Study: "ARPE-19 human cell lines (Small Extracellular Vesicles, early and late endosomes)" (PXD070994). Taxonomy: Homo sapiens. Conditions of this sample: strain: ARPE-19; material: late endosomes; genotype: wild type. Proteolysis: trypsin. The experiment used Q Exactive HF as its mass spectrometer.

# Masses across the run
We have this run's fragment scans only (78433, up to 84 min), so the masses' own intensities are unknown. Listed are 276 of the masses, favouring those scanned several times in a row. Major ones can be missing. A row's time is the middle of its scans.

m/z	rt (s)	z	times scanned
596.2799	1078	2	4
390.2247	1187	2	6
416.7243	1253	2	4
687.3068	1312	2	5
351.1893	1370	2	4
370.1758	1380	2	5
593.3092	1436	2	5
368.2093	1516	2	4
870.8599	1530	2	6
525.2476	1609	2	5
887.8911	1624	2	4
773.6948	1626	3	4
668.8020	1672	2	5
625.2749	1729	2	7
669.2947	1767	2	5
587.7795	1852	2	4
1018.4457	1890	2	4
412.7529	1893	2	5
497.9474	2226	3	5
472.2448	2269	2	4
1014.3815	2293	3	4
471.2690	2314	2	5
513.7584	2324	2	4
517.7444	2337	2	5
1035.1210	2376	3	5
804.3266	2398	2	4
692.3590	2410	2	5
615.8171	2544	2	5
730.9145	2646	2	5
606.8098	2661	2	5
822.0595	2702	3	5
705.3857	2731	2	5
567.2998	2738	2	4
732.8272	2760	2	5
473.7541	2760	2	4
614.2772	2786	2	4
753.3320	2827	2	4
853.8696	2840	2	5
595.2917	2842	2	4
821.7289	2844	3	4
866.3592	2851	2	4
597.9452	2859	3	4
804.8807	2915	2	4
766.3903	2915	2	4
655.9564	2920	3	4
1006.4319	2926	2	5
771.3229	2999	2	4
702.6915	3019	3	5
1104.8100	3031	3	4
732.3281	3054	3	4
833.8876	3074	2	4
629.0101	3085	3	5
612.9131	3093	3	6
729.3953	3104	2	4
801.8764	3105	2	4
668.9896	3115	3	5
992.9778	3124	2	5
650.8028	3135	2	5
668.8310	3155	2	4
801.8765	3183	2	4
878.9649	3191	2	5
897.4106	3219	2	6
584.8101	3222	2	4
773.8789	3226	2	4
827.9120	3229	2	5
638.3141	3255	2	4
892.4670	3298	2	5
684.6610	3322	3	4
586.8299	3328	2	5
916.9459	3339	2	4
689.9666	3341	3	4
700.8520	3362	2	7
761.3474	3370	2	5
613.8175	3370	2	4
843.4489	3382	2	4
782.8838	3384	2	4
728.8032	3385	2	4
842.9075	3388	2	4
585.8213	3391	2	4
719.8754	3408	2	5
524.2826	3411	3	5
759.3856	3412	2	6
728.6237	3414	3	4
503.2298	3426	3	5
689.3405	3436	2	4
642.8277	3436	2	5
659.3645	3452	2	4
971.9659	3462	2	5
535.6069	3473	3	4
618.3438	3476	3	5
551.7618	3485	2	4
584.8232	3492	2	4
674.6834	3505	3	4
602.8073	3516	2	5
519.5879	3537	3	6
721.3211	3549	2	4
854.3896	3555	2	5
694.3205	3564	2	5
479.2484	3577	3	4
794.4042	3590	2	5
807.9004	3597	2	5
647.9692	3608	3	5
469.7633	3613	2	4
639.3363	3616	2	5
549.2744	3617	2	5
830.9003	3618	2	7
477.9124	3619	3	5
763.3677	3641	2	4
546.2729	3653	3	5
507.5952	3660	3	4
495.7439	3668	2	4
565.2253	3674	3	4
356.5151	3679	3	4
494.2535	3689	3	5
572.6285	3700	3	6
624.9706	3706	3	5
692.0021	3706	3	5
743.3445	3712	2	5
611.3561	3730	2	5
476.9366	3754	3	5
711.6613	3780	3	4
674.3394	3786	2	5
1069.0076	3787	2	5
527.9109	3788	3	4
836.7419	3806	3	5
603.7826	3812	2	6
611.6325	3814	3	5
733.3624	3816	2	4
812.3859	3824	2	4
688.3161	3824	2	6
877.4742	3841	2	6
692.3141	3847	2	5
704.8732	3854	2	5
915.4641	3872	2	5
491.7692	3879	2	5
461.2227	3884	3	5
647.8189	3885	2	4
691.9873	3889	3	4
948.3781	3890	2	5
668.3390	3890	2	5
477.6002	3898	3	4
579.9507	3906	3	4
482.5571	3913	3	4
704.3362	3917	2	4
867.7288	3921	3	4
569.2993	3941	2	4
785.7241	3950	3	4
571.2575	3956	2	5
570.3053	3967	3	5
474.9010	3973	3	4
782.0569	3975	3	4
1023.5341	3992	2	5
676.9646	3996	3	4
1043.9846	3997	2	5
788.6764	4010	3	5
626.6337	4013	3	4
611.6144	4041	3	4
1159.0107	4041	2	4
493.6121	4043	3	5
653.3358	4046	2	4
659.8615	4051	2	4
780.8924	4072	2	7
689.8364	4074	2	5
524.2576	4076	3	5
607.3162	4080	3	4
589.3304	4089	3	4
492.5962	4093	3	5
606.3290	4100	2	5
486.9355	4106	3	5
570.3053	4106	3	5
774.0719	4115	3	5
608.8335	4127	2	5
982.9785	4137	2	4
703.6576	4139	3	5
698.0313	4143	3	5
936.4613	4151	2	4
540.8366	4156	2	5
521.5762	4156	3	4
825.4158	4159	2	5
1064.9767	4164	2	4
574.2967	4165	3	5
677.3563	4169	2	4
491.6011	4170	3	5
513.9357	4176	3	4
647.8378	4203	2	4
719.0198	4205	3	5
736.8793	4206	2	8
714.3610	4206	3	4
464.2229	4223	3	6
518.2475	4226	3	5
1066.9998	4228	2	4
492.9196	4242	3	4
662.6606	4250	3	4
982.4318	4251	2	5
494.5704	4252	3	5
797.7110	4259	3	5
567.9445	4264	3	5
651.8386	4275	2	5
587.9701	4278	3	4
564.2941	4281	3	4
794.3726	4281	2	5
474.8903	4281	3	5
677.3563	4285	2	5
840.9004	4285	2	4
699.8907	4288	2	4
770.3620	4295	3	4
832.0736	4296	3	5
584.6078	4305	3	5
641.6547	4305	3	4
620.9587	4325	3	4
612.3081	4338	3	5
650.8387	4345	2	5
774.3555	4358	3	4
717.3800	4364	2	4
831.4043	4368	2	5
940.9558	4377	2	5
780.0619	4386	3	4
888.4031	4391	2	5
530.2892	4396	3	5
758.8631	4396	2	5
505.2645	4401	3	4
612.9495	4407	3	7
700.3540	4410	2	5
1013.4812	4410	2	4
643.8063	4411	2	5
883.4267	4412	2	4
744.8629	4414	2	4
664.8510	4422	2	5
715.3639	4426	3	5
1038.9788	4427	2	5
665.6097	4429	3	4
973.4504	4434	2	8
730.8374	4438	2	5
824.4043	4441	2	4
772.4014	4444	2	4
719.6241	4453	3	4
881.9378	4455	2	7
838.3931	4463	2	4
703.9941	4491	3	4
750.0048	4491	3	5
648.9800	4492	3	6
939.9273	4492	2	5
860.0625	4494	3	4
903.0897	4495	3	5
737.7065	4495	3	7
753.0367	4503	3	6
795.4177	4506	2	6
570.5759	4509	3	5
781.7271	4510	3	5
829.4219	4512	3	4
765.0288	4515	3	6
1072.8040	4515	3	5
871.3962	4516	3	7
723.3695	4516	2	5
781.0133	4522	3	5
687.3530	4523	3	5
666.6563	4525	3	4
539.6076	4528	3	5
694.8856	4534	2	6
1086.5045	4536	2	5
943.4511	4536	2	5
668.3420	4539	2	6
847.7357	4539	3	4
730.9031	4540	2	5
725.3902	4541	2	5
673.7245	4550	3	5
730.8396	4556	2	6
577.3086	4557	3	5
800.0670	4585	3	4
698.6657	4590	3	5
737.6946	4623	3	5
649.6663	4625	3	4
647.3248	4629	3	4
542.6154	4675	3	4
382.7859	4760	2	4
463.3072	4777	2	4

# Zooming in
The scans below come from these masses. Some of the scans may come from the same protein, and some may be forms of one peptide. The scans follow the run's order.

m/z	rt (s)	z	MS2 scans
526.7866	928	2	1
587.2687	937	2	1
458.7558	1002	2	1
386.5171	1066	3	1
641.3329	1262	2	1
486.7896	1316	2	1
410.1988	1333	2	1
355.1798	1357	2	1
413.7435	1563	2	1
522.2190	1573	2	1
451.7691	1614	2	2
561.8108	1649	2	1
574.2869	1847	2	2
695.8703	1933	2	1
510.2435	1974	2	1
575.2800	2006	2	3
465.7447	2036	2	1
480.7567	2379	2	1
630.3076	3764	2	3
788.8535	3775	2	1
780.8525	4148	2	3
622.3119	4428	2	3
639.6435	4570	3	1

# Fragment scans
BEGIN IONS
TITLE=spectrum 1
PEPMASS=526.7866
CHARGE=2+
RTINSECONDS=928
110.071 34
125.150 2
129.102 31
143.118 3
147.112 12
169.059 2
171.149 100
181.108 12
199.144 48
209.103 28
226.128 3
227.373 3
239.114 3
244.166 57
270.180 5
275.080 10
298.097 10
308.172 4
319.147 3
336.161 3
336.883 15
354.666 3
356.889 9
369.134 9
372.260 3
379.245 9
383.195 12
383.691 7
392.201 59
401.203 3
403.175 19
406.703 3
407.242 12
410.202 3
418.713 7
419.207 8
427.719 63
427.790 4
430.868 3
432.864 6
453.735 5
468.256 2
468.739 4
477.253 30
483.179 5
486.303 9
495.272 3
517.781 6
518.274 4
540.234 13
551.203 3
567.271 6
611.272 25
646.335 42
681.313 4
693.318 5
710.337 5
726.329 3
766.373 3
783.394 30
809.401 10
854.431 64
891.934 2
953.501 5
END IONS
Peptide: VVAHC(cam)NKPK
Certainty: confident
From: Diacylglycerol lipase-beta (DAGLB, Q8NCG7)
Peaks accounted for:
  147.112 y1+
  244.166 y2+
  372.260 y3+
  486.303 y4+
  646.335 y5+
  783.394 y6+
  392.201 y6++
  854.431 y7+
  427.719 y7++
  953.501 y8+
  477.253 y8++
  199.144 b2+
  270.180 b3+
  407.242 b4+
  567.271 b5+
  681.313 b6+
  809.401 b7+
  453.735 b8++
  129.102 y1-H2O+
  766.373 y6-NH3+
  383.691 y6-NH3++
  419.207 y7-NH3++
  468.739 y8-NH3++
  171.149 a2+
  379.245 a4+
  517.781 parent-H2O++
  518.274 parent-NH3++
  181.108 internal AH-CO
  209.103 internal AH
  275.080 internal C(cam)N
  298.097 internal HC(cam)
  308.172 internal VAH
  369.134 internal AHC(cam)
  403.175 internal C(cam)NK
  483.179 internal AHC(cam)N
  540.234 internal HC(cam)NK
  110.071 immonium H

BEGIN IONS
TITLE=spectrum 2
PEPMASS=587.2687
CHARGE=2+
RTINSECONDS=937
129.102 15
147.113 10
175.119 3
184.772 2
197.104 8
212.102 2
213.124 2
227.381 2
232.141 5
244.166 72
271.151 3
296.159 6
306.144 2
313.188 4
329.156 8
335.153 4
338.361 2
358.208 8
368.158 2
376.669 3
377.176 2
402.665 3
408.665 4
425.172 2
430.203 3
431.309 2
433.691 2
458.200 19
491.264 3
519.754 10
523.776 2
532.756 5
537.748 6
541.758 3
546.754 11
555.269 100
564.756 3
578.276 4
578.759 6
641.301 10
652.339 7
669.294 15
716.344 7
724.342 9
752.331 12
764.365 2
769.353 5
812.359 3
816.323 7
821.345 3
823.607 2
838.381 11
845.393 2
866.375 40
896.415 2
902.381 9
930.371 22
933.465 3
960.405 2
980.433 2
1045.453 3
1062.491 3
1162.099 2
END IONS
Peptide: GRDEPNM(ox)NPK
Certainty: confident
From: Myoferlin (MYOF, Q9NZM1) (or a close relative)
Peaks accounted for:
  147.113 y1+
  244.166 y2+
  358.208 y3+
  716.344 y6+
  845.393 y7+
  960.405 y8+
  329.156 b3+
  458.200 b4+
  669.294 b6+
  335.153 b6++
  816.323 b7+
  408.665 b7++
  930.371 b8+
  129.102 y1-H2O+
  652.339 y6-CH4SO+
  896.415 y8-CH4SO+
  197.104 b2-NH3+
  752.331 b7-CH4SO+
  866.375 b8-CH4SO+
  430.203 a4+
  641.301 a6+
  902.381 a8+
  555.269 parent-CH4SO++
  578.759 parent-NH3++

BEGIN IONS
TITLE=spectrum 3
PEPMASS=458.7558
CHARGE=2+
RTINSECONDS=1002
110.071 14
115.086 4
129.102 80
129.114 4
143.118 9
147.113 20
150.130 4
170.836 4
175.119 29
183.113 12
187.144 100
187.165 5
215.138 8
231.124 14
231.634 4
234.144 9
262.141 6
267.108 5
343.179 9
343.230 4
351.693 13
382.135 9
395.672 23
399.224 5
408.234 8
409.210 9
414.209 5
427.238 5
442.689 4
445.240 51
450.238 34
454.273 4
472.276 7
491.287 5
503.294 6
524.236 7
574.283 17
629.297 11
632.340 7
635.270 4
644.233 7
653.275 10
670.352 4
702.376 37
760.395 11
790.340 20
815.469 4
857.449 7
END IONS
Peptide: TLKEPNSK
Certainty: fairly confident
From: Band 4.1-like protein 1 (EPB41L1, Q9H4G0)
Peaks accounted for:
  147.113 y1+
  234.144 y2+
  445.240 y4+
  574.283 y5+
  702.376 y6+
  351.693 y6++
  815.469 y7+
  408.234 y7++
  215.138 b2+
  343.230 b3+
  472.276 b4+
  129.102 y1-H2O+
  343.179 y6-NH3++
  187.144 a2+

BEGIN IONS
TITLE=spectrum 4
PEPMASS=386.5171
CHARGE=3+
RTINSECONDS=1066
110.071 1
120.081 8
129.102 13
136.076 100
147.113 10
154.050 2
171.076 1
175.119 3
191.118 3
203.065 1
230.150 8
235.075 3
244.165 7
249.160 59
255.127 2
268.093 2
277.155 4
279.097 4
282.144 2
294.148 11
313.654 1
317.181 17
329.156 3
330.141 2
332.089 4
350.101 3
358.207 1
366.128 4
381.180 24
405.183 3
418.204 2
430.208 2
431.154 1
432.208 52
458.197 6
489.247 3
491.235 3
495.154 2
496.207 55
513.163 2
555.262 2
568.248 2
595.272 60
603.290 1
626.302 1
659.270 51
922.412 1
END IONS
Compared with scan 2, this peptide measures about 15.99 Da lighter. The peaks in common include that scan's b3+, b4+, y1+, y2+ and y3+.
Peptide: GRDEPNMNPK
Certainty: fairly confident
From: Myoferlin (MYOF, Q9NZM1) (or a close relative)
Peaks accounted for:
  147.113 y1+
  244.165 y2+
  358.207 y3+
  489.247 y4+
  603.290 y5+
  329.156 b3+
  458.197 b4+
  129.102 y1-H2O+

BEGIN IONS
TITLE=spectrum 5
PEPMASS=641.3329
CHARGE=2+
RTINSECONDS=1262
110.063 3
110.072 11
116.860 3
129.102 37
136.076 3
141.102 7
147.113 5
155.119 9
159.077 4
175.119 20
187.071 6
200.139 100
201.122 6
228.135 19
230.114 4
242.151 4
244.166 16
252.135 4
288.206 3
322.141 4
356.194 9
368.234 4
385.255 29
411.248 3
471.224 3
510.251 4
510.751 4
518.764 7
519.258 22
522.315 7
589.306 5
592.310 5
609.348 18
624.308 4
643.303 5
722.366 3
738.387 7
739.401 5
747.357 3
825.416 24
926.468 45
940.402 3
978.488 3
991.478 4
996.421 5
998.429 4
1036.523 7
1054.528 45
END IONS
Peptide: NIQTSESHPLR
Certainty: confident
From: Receptor-type tyrosine-protein phosphatase eta (PTPRJ, Q12913)
Peaks accounted for:
  175.119 y1+
  288.206 y2+
  385.255 y3+
  522.315 y4+
  609.348 y5+
  738.387 y6+
  825.416 y7+
  926.468 y8+
  1054.528 y9+
  228.135 b2+
  356.194 b3+
  368.234 y3-NH3+
  1036.523 y9-H2O+
  518.764 y9-H2O++
  519.258 y9-NH3++
  200.139 a2+
  230.114 internal QT
  242.151 internal IQ
  110.072 immonium H

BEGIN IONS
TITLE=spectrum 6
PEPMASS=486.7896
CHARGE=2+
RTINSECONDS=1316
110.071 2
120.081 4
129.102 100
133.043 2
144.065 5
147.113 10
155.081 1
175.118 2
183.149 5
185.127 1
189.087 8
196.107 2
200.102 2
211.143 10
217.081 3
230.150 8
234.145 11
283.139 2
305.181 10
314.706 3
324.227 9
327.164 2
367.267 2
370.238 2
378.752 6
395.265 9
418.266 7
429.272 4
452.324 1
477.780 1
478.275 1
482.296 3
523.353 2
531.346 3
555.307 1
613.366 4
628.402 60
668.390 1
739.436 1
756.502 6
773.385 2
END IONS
Peptide: DTKPLLASK
Certainty: confident
From: Myoferlin (MYOF, Q9NZM1)
Peaks accounted for:
  147.113 y1+
  234.145 y2+
  305.181 y3+
  418.266 y4+
  531.346 y5+
  628.402 y6+
  314.706 y6++
  756.502 y7+
  378.752 y7++
  429.272 y8++
  217.081 b2+
  555.307 b5+
  668.390 b6+
  739.436 b7+
  129.102 y1-H2O+
  370.238 y7-NH3++
  327.164 b3-H2O+
  189.087 a2+
  477.780 parent-H2O++
  478.275 parent-NH3++
  183.149 internal PL-CO
  185.127 internal LA
  211.143 internal PL
  230.150 internal TK
  324.227 internal PLL
  395.265 internal PLLA
  452.324 internal KPLL
  482.296 internal PLLAS

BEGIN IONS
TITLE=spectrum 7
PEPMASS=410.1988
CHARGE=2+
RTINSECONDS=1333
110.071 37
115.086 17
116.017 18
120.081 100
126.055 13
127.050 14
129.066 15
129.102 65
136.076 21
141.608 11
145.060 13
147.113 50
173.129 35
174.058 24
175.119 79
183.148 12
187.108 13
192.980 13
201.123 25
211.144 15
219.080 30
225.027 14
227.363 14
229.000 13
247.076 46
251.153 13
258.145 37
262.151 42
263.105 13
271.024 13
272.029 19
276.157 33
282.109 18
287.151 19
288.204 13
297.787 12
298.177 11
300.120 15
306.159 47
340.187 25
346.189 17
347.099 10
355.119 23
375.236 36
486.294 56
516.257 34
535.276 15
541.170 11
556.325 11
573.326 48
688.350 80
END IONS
Peptide: MDSPIEK
Certainty: fairly confident
Not ruled out: MDSPLEK - doubtful
Mass alone cannot separate the I and L versions.
From: Solute carrier family 41 member 2 (SLC41A2, Q96JW4) (or a close relative)
Fragments explained for the leading candidate:
  147.113 y1+
  276.157 y2+
  486.294 y4+
  573.326 y5+
  688.350 y6+
  247.076 b2+
  129.102 y1-H2O+
  258.145 y2-H2O+
  219.080 a2+
  282.109 internal DSP-H2O
  298.177 internal SPI
  300.120 internal DSP
  340.187 internal PIE

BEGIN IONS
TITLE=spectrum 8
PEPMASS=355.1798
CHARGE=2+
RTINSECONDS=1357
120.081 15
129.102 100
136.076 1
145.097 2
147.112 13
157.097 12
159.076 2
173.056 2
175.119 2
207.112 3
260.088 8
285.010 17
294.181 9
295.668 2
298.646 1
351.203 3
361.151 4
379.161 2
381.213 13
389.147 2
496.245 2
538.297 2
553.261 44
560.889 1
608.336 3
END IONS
Peptide: GVGDSFK
Certainty: confident
From: Hypoxia up-regulated protein 1 (HYOU1, Q9Y4L1)
Peaks accounted for:
  147.112 y1+
  294.181 y2+
  381.213 y3+
  496.245 y4+
  553.261 y5+
  157.097 b2+
  129.102 a2+
  173.056 internal GD
  260.088 internal GDS
  120.081 immonium F

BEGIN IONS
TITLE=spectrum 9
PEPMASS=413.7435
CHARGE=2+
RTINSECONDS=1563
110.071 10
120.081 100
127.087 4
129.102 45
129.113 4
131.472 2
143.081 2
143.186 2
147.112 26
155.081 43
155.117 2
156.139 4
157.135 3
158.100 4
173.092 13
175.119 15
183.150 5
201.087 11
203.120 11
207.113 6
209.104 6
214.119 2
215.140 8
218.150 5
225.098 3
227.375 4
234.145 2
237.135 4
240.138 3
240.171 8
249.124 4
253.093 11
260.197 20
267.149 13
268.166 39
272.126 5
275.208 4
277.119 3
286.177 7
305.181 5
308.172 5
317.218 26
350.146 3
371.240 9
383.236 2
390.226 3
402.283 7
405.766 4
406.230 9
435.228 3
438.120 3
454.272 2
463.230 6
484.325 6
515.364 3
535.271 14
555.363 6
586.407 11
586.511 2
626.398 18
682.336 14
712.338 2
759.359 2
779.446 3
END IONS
Peptide: AEAALPVR
Certainty: fairly confident
From: Alpha-(1,3)-fucosyltransferase 4 (FUT4, P22083)
Peaks accounted for:
  175.119 y1+
  371.240 y3+
  484.325 y4+
  555.363 y5+
  626.398 y6+
  201.087 b2+
  272.126 b3+
  173.092 a2+
  129.113 immonium R

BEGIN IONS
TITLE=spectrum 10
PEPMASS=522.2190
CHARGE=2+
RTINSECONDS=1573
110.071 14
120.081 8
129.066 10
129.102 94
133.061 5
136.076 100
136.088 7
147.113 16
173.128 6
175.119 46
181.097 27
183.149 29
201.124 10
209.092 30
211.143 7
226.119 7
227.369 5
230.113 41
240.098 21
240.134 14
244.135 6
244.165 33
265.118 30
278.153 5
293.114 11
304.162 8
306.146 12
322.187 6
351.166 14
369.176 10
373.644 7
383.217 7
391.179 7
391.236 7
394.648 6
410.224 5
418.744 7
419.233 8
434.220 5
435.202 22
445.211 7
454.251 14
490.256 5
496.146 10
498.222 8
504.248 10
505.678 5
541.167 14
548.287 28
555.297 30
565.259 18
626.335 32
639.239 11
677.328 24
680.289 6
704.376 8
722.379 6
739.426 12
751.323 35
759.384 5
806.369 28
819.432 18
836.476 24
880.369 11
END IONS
Peptide: YEADMC(cam)VR
Certainty: confident
From: 1-acyl-sn-glycerol-3-phosphate acyltransferase gamma (AGPAT3, Q9NRZ7)
Peaks accounted for:
  175.119 y1+
  434.220 y3+
  565.259 y4+
  680.289 y5+
  751.323 y6+
  880.369 y7+
  293.114 b2+
  265.118 a2+
  136.076 immonium Y

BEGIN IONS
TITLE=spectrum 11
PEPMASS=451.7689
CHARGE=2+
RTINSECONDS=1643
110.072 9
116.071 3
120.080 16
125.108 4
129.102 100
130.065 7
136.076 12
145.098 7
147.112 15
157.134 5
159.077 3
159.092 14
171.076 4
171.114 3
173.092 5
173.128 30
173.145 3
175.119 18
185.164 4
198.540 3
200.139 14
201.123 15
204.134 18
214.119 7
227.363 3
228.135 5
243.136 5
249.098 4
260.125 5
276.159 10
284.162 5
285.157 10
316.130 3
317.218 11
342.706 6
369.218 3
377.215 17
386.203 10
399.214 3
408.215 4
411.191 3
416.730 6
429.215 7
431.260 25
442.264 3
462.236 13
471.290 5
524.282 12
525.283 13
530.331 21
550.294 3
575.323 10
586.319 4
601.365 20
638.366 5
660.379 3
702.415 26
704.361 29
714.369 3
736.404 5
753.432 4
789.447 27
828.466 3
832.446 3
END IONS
Peptide: LSTAVNIGK
Certainty: confident
From: Solute carrier family 41 member 2 (SLC41A2, Q96JW4)
Peaks accounted for:
  147.112 y1+
  204.134 y2+
  317.218 y3+
  431.260 y4+
  530.331 y5+
  601.365 y6+
  702.415 y7+
  789.447 y8+
  201.123 b2+
  586.319 b6+
  129.102 y1-H2O+
  342.706 y7-H2O++
  284.162 b3-H2O+
  173.128 a2+
  260.125 internal STA
  285.157 internal AVN
  386.203 internal TAVN

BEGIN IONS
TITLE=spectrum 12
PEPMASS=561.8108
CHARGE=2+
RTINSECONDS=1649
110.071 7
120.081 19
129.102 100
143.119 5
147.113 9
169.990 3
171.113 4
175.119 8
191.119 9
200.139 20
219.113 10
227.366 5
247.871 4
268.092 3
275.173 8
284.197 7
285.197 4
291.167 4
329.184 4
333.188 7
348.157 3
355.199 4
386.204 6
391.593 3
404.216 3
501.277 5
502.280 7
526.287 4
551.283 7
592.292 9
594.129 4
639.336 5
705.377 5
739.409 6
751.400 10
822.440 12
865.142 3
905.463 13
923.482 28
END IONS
Peptide: AKTASLFEQK
Certainty: confident
From: Myoferlin (MYOF, Q9NZM1)
Peaks accounted for:
  147.113 y1+
  275.173 y2+
  404.216 y3+
  551.283 y4+
  751.400 y6+
  822.440 y7+
  923.482 y8+
  526.287 y9++
  200.139 b2+
  129.102 y1-H2O+
  386.204 y3-H2O+
  905.463 y8-H2O+
  355.199 b4-NH3+
  120.081 immonium F

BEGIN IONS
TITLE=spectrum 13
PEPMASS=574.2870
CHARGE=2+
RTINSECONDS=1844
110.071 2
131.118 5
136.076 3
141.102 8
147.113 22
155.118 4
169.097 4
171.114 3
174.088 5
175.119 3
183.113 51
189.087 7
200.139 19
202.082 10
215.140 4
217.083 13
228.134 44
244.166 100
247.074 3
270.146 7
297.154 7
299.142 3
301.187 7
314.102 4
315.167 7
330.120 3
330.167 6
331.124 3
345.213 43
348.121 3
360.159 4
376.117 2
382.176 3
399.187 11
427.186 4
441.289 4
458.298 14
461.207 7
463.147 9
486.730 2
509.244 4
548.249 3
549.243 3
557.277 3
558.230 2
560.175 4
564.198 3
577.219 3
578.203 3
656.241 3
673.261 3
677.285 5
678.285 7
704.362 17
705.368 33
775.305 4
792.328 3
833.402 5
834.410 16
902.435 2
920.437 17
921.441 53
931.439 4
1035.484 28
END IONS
Peptide: LNSEMDITPK
Certainty: confident
From: Myoferlin (MYOF, Q9NZM1)
Peaks accounted for:
  147.113 y1+
  244.166 y2+
  345.213 y3+
  458.298 y4+
  704.362 y6+
  833.402 y7+
  920.437 y8+
  228.134 b2+
  315.167 b3+
  902.435 y8-H2O+
  297.154 b3-H2O+
  427.186 b4-NH3+
  200.139 a2+
  174.088 internal NS-CO
  189.087 internal SE-CO
  202.082 internal NS
  215.140 internal IT
  217.083 internal SE
  247.074 internal MD
  330.167 internal DIT
  331.124 internal NSE
  348.121 internal SEM
  360.159 internal MDI
  376.117 internal EMD
  461.207 internal MDIT
  463.147 internal SEMD

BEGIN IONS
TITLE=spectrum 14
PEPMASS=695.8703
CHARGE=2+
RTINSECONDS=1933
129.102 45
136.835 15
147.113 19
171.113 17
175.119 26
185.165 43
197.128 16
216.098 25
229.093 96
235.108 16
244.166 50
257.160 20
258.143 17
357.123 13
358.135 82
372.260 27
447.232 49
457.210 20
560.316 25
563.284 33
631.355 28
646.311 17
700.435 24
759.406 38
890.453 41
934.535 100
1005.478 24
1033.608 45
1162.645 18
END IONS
Peptide: NNEVSFSQIKPK
Certainty: confident
From: Receptor-type tyrosine-protein phosphatase eta (PTPRJ, Q12913)
Peaks accounted for:
  147.113 y1+
  244.166 y2+
  372.260 y3+
  700.435 y6+
  934.535 y8+
  1033.608 y9+
  1162.645 y10+
  229.093 b2+
  358.135 b3+
  129.102 y1-H2O+
  216.098 internal SQ
  235.108 internal SF

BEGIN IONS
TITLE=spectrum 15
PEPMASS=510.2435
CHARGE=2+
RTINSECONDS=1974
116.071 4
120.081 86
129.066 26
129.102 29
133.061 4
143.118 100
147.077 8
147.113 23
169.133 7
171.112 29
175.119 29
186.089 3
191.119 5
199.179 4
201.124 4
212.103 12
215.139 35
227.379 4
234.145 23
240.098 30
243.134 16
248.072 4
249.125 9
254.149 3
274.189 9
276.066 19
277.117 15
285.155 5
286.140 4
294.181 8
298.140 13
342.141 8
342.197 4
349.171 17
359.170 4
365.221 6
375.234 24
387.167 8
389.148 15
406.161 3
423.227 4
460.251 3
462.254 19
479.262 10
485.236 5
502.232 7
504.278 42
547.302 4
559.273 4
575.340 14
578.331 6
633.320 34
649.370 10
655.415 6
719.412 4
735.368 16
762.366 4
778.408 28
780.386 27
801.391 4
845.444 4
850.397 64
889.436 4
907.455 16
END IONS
Peptide: (pyro)-QQFEETVR
Certainty: confident
From: Golgin subfamily A member 7 (GOLGA7, Q7Z5G4)
Peaks accounted for:
  175.119 y1+
  274.189 y2+
  375.234 y3+
  504.278 y4+
  633.320 y5+
  780.386 y6+
  240.098 b2+
  387.167 b3+
  212.103 a2+
  359.170 a3+
  406.161 internal FEE
  120.081 immonium F

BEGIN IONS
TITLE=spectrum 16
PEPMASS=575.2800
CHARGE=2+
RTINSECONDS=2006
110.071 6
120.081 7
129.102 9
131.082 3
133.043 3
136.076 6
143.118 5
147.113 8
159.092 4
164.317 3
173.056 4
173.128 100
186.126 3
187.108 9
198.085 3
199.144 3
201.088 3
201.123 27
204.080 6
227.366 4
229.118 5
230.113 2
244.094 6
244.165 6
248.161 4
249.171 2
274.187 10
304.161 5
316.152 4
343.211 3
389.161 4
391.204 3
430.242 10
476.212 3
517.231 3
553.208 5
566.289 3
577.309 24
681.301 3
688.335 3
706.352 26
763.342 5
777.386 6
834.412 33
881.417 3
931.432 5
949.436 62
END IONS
Peptide: SLDGAEFSRPA
Certainty: confident
From: Band 4.1-like protein 1 (EPB41L1, Q9H4G0)
Peaks accounted for:
  187.108 y2+
  343.211 y3+
  430.242 y4+
  577.309 y5+
  706.352 y6+
  777.386 y7+
  834.412 y8+
  949.436 y9+
  201.123 b2+
  316.152 b3+
  688.335 y6-H2O+
  931.432 y9-H2O+
  173.128 a2+
  173.056 internal DG
  201.088 internal AE
  229.118 internal LD
  244.094 internal DGA
  120.081 immonium F

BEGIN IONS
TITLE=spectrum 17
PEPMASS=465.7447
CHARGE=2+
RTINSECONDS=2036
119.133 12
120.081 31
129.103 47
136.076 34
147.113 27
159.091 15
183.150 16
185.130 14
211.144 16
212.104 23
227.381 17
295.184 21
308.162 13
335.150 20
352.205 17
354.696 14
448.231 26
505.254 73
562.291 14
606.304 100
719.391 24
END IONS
Peptide: NPLTGLC(cam)R
Certainty: confident
From: Diacylglycerol lipase-beta (DAGLB, Q8NCG7)
Peaks accounted for:
  335.150 y2+
  448.231 y3+
  505.254 y4+
  606.304 y5+
  719.391 y6+
  212.104 b2+
  308.162 b3-NH3+
  183.150 internal PL-CO
  211.144 internal PL

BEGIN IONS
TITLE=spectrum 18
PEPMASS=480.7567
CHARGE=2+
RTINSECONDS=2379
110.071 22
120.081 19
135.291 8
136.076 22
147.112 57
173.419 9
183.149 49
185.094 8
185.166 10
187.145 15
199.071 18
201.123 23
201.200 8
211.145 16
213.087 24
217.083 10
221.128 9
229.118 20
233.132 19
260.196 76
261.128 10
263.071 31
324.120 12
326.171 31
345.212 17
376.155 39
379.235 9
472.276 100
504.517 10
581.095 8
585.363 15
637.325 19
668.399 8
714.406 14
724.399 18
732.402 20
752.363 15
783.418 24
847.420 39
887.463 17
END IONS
Peptide: LDM(ox)IPDLK
Certainty: confident
From: Myoferlin (MYOF, Q9NZM1)
Peaks accounted for:
  147.112 y1+
  260.196 y2+
  472.276 y4+
  585.363 y5+
  732.402 y6+
  847.420 y7+
  229.118 b2+
  376.155 b3+
  668.399 y6-CH4SO+
  783.418 y7-CH4SO+
  201.123 a2+
  183.149 internal IP-CO
  185.094 internal PD-CO
  211.145 internal IP
  213.087 internal PD
  233.132 internal M(ox)I-CO
  261.128 internal M(ox)I
  263.071 internal DM(ox)
  326.171 internal IPD

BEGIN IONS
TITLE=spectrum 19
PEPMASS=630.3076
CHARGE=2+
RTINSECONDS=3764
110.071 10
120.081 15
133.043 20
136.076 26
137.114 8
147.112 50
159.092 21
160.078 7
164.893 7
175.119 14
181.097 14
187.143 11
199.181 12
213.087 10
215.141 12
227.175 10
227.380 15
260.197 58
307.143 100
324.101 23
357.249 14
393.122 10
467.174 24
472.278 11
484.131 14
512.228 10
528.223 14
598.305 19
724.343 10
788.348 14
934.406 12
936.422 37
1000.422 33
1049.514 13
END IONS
Peptide: C(pyrocam)RLDM(ox)IPDLK
Certainty: doubtful
From: Myoferlin (MYOF, Q9NZM1), if the peptide is right
Peaks accounted for:
  147.112 y1+
  260.197 y2+
  472.278 y4+
  528.223 b4+
  788.348 b6+
  1000.422 b8+
  724.343 b6-CH4SO+
  936.422 b8-CH4SO+
  1049.514 b9-CH4SO+

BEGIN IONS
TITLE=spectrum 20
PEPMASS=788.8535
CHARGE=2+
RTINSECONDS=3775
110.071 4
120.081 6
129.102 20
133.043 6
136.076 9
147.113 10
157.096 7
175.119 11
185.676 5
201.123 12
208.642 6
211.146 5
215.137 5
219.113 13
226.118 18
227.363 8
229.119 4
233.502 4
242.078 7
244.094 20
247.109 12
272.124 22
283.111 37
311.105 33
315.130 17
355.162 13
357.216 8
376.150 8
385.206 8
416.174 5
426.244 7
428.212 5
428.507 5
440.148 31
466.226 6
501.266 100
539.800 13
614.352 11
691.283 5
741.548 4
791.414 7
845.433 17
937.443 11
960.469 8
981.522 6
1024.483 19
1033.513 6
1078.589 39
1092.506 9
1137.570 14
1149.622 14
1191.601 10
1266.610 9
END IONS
Peptide: M(ox)YELSC(cam)YLPQEK
Certainty: confident
From: Myoferlin (MYOF, Q9NZM1)
Peaks accounted for:
  147.113 y1+
  501.266 y4+
  614.352 y5+
  937.443 y7+
  1024.483 y8+
  1137.570 y9+
  1266.610 y10+
  311.105 b2+
  440.148 b3+
  129.102 y1-H2O+
  247.109 b2-CH4SO+
  376.150 b3-CH4SO+
  283.111 a2+
  201.123 internal LS
  211.146 internal LP
  226.118 internal PQ
  355.162 internal PQE
  133.043 immonium C(cam)
  136.076 immonium Y
Probably co-isolated: GVDIVMDPLGGSDTAK, charge 2, m/z 787.89; its peaks: b2+ 157.096, b3+ 272.124, b4+ 385.206, y9+ 845.433, y10+ 960.469

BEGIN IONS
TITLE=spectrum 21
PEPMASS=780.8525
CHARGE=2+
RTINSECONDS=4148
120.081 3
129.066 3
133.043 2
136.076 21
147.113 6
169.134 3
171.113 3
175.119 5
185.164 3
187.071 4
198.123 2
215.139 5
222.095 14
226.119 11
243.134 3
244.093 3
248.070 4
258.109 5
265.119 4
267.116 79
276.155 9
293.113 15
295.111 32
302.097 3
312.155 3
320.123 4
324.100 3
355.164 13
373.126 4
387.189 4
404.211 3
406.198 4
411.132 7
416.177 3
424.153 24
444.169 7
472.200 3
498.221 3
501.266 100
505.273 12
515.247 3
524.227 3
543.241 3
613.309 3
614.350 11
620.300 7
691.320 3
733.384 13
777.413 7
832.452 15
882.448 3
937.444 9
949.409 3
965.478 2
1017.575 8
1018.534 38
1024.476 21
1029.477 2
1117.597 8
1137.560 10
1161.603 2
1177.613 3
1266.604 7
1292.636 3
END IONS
Compared with scan 20, this peptide measures about 16.00 Da lighter. Shared peaks include scan 20's y1+, y4+, y5+, y7+, y8+, y9+ and y10+. Moved by the same mass: scan 20's b2+ to 295.111, b3+ to 424.153.
Peptide: MYELSC(cam)YLPQEK
Certainty: fairly confident
From: Myoferlin (MYOF, Q9NZM1)
Peaks accounted for:
  147.113 y1+
  276.155 y2+
  404.211 y3+
  501.266 y4+
  614.350 y5+
  777.413 y6+
  937.444 y7+
  1024.476 y8+
  1137.560 y9+
  1266.604 y10+
  295.111 b2+
  424.153 b3+
  387.189 y3-NH3+
  267.116 a2+
  198.123 internal PQ-CO
  215.139 internal EL-CO
  226.119 internal PQ
  243.134 internal EL
  248.070 internal SC(cam)
  258.109 internal QE
  265.119 internal YE-CO
  293.113 internal YE
  324.100 internal C(cam)Y
  355.164 internal PQE
  406.198 internal YEL
  411.132 internal SC(cam)Y
  133.043 immonium C(cam)
  136.076 immonium Y

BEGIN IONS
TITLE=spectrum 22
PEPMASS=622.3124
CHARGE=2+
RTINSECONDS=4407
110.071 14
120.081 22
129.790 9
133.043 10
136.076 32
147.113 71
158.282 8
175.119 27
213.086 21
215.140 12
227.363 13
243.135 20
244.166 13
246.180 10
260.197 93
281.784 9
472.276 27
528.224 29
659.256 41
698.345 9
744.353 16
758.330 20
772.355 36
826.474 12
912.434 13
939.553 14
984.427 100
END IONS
Compared with scan 18, the neutral mass is about 283.11 Da heavier. Shared peaks include that scan's y1+, y2+ and y4+. Moved by the same mass: that scan's b3+ to 659.256 (b5+ here).
Peptide: C(pyrocam)RLDMIPDLK
Certainty: leaning
From: Myoferlin (MYOF, Q9NZM1), if the peptide is right
Peaks accounted for:
  147.113 y1+
  260.197 y2+
  472.276 y4+
  528.224 b4+
  659.256 b5+
  772.355 b6+
  984.427 b8+
  744.353 a6+
  213.086 internal PD

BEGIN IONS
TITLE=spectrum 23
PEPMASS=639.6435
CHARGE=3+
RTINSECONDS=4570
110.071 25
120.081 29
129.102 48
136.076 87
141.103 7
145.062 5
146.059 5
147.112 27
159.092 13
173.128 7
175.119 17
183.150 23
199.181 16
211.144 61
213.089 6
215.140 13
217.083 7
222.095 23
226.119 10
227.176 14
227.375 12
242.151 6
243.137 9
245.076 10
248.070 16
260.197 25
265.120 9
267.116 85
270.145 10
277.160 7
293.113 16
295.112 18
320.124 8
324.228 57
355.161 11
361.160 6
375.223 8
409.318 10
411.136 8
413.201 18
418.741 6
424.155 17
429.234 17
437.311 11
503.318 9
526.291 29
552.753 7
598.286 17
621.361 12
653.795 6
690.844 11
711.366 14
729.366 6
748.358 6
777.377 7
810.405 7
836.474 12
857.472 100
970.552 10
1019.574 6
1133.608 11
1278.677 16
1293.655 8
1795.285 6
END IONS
Relative to scan 21, this peptide measures about 356.22 Da heavier. Shared peaks include scan 21's b2+, b3+ and y1+. Moved by the same mass: scan 21's y4+ to 857.472 (y7+ here), y5+ to 970.552 (y8+ here), y6+ to 1133.608 (y9+ here), y7+ to 1293.655 (y10+ here).
Peptide: MYELSC(cam)YLPQEKDLK
Certainty: confident
From: Myoferlin (MYOF, Q9NZM1)
Peaks accounted for:
  147.112 y1+
  260.197 y2+
  375.223 y3+
  503.318 y4+
  857.472 y7+
  429.234 y7++
  970.552 y8+
  1133.608 y9+
  1293.655 y10+
  690.844 y11++
  295.112 b2+
  424.155 b3+
  129.102 y1-H2O+
  267.116 a2+
  355.161 internal PQE
  411.136 internal SC(cam)Y
  598.286 internal PQEKD
  711.366 internal PQEKDL
  136.076 immonium Y

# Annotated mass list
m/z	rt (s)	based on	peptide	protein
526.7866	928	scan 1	VVAHC(cam)NKPK	DAGLB
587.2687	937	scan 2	GRDEPNM(ox)NPK	MYOF (or a close relative)
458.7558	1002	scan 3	TLKEPNSK	EPB41L1
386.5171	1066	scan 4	GRDEPNMNPK	MYOF (or a close relative)
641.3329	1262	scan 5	NIQTSESHPLR	PTPRJ
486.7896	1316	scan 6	DTKPLLASK	MYOF
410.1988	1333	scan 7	MDSPIEK	SLC41A2 (or a close relative)
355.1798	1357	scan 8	GVGDSFK	HYOU1
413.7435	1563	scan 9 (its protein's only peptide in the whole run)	AEAALPVR	FUT4 (rests on one peptide)
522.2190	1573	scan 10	YEADMC(cam)VR	AGPAT3
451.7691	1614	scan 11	LSTAVNIGK	SLC41A2
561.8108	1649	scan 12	AKTASLFEQK	MYOF
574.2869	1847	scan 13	LNSEMDITPK	MYOF
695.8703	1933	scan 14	NNEVSFSQIKPK	PTPRJ
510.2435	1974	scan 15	(pyro)-QQFEETVR	GOLGA7
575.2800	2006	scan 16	SLDGAEFSRPA	EPB41L1
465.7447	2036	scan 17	NPLTGLC(cam)R	DAGLB
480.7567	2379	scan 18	LDM(ox)IPDLK	MYOF
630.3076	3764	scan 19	C(pyrocam)RLDM(ox)IPDLK (only a guess)	MYOF, if the peptide is right
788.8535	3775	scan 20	M(ox)YELSC(cam)YLPQEK	MYOF
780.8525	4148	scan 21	MYELSC(cam)YLPQEK	MYOF
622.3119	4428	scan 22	C(pyrocam)RLDMIPDLK (uncertain)	MYOF, if the peptide is right
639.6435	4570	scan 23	MYELSC(cam)YLPQEKDLK	MYOF

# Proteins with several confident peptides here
- Scans 1 and 17: 2 peptides of Diacylglycerol lipase-beta (DAGLB, Q8NCG7). These scans cover residues 298-305 and 515-523 of its 672 residues.
- Scans 2, 4, 6, 12, 13, 18, 20, 21 and 23: 7 peptides of Myoferlin (MYOF, Q9NZM1). These scans cover residues 1238-1247, 1434-1442, 1605-1619, 1921-1928, 1935-1944 and 1986-1995 of its 2061 residues. 1 of the peptides could also come from a close relative. Scans 19 and 22 may belong here too.
- Scans 3 and 16: 2 peptides of Band 4.1-like protein 1 (EPB41L1, Q9H4G0). These scans cover residues 430-440 and 517-524 of its 881 residues.
- Scans 5 and 14: 2 peptides of Receptor-type tyrosine-protein phosphatase eta (PTPRJ, Q12913). These scans cover residues 1005-1016 and 1186-1196 of its 1337 residues.
- Scans 7 and 11: 2 peptides of Solute carrier family 41 member 2 (SLC41A2, Q96JW4). These scans cover residues 218-233 of its 573 residues. 1 of the peptides could also come from a close relative.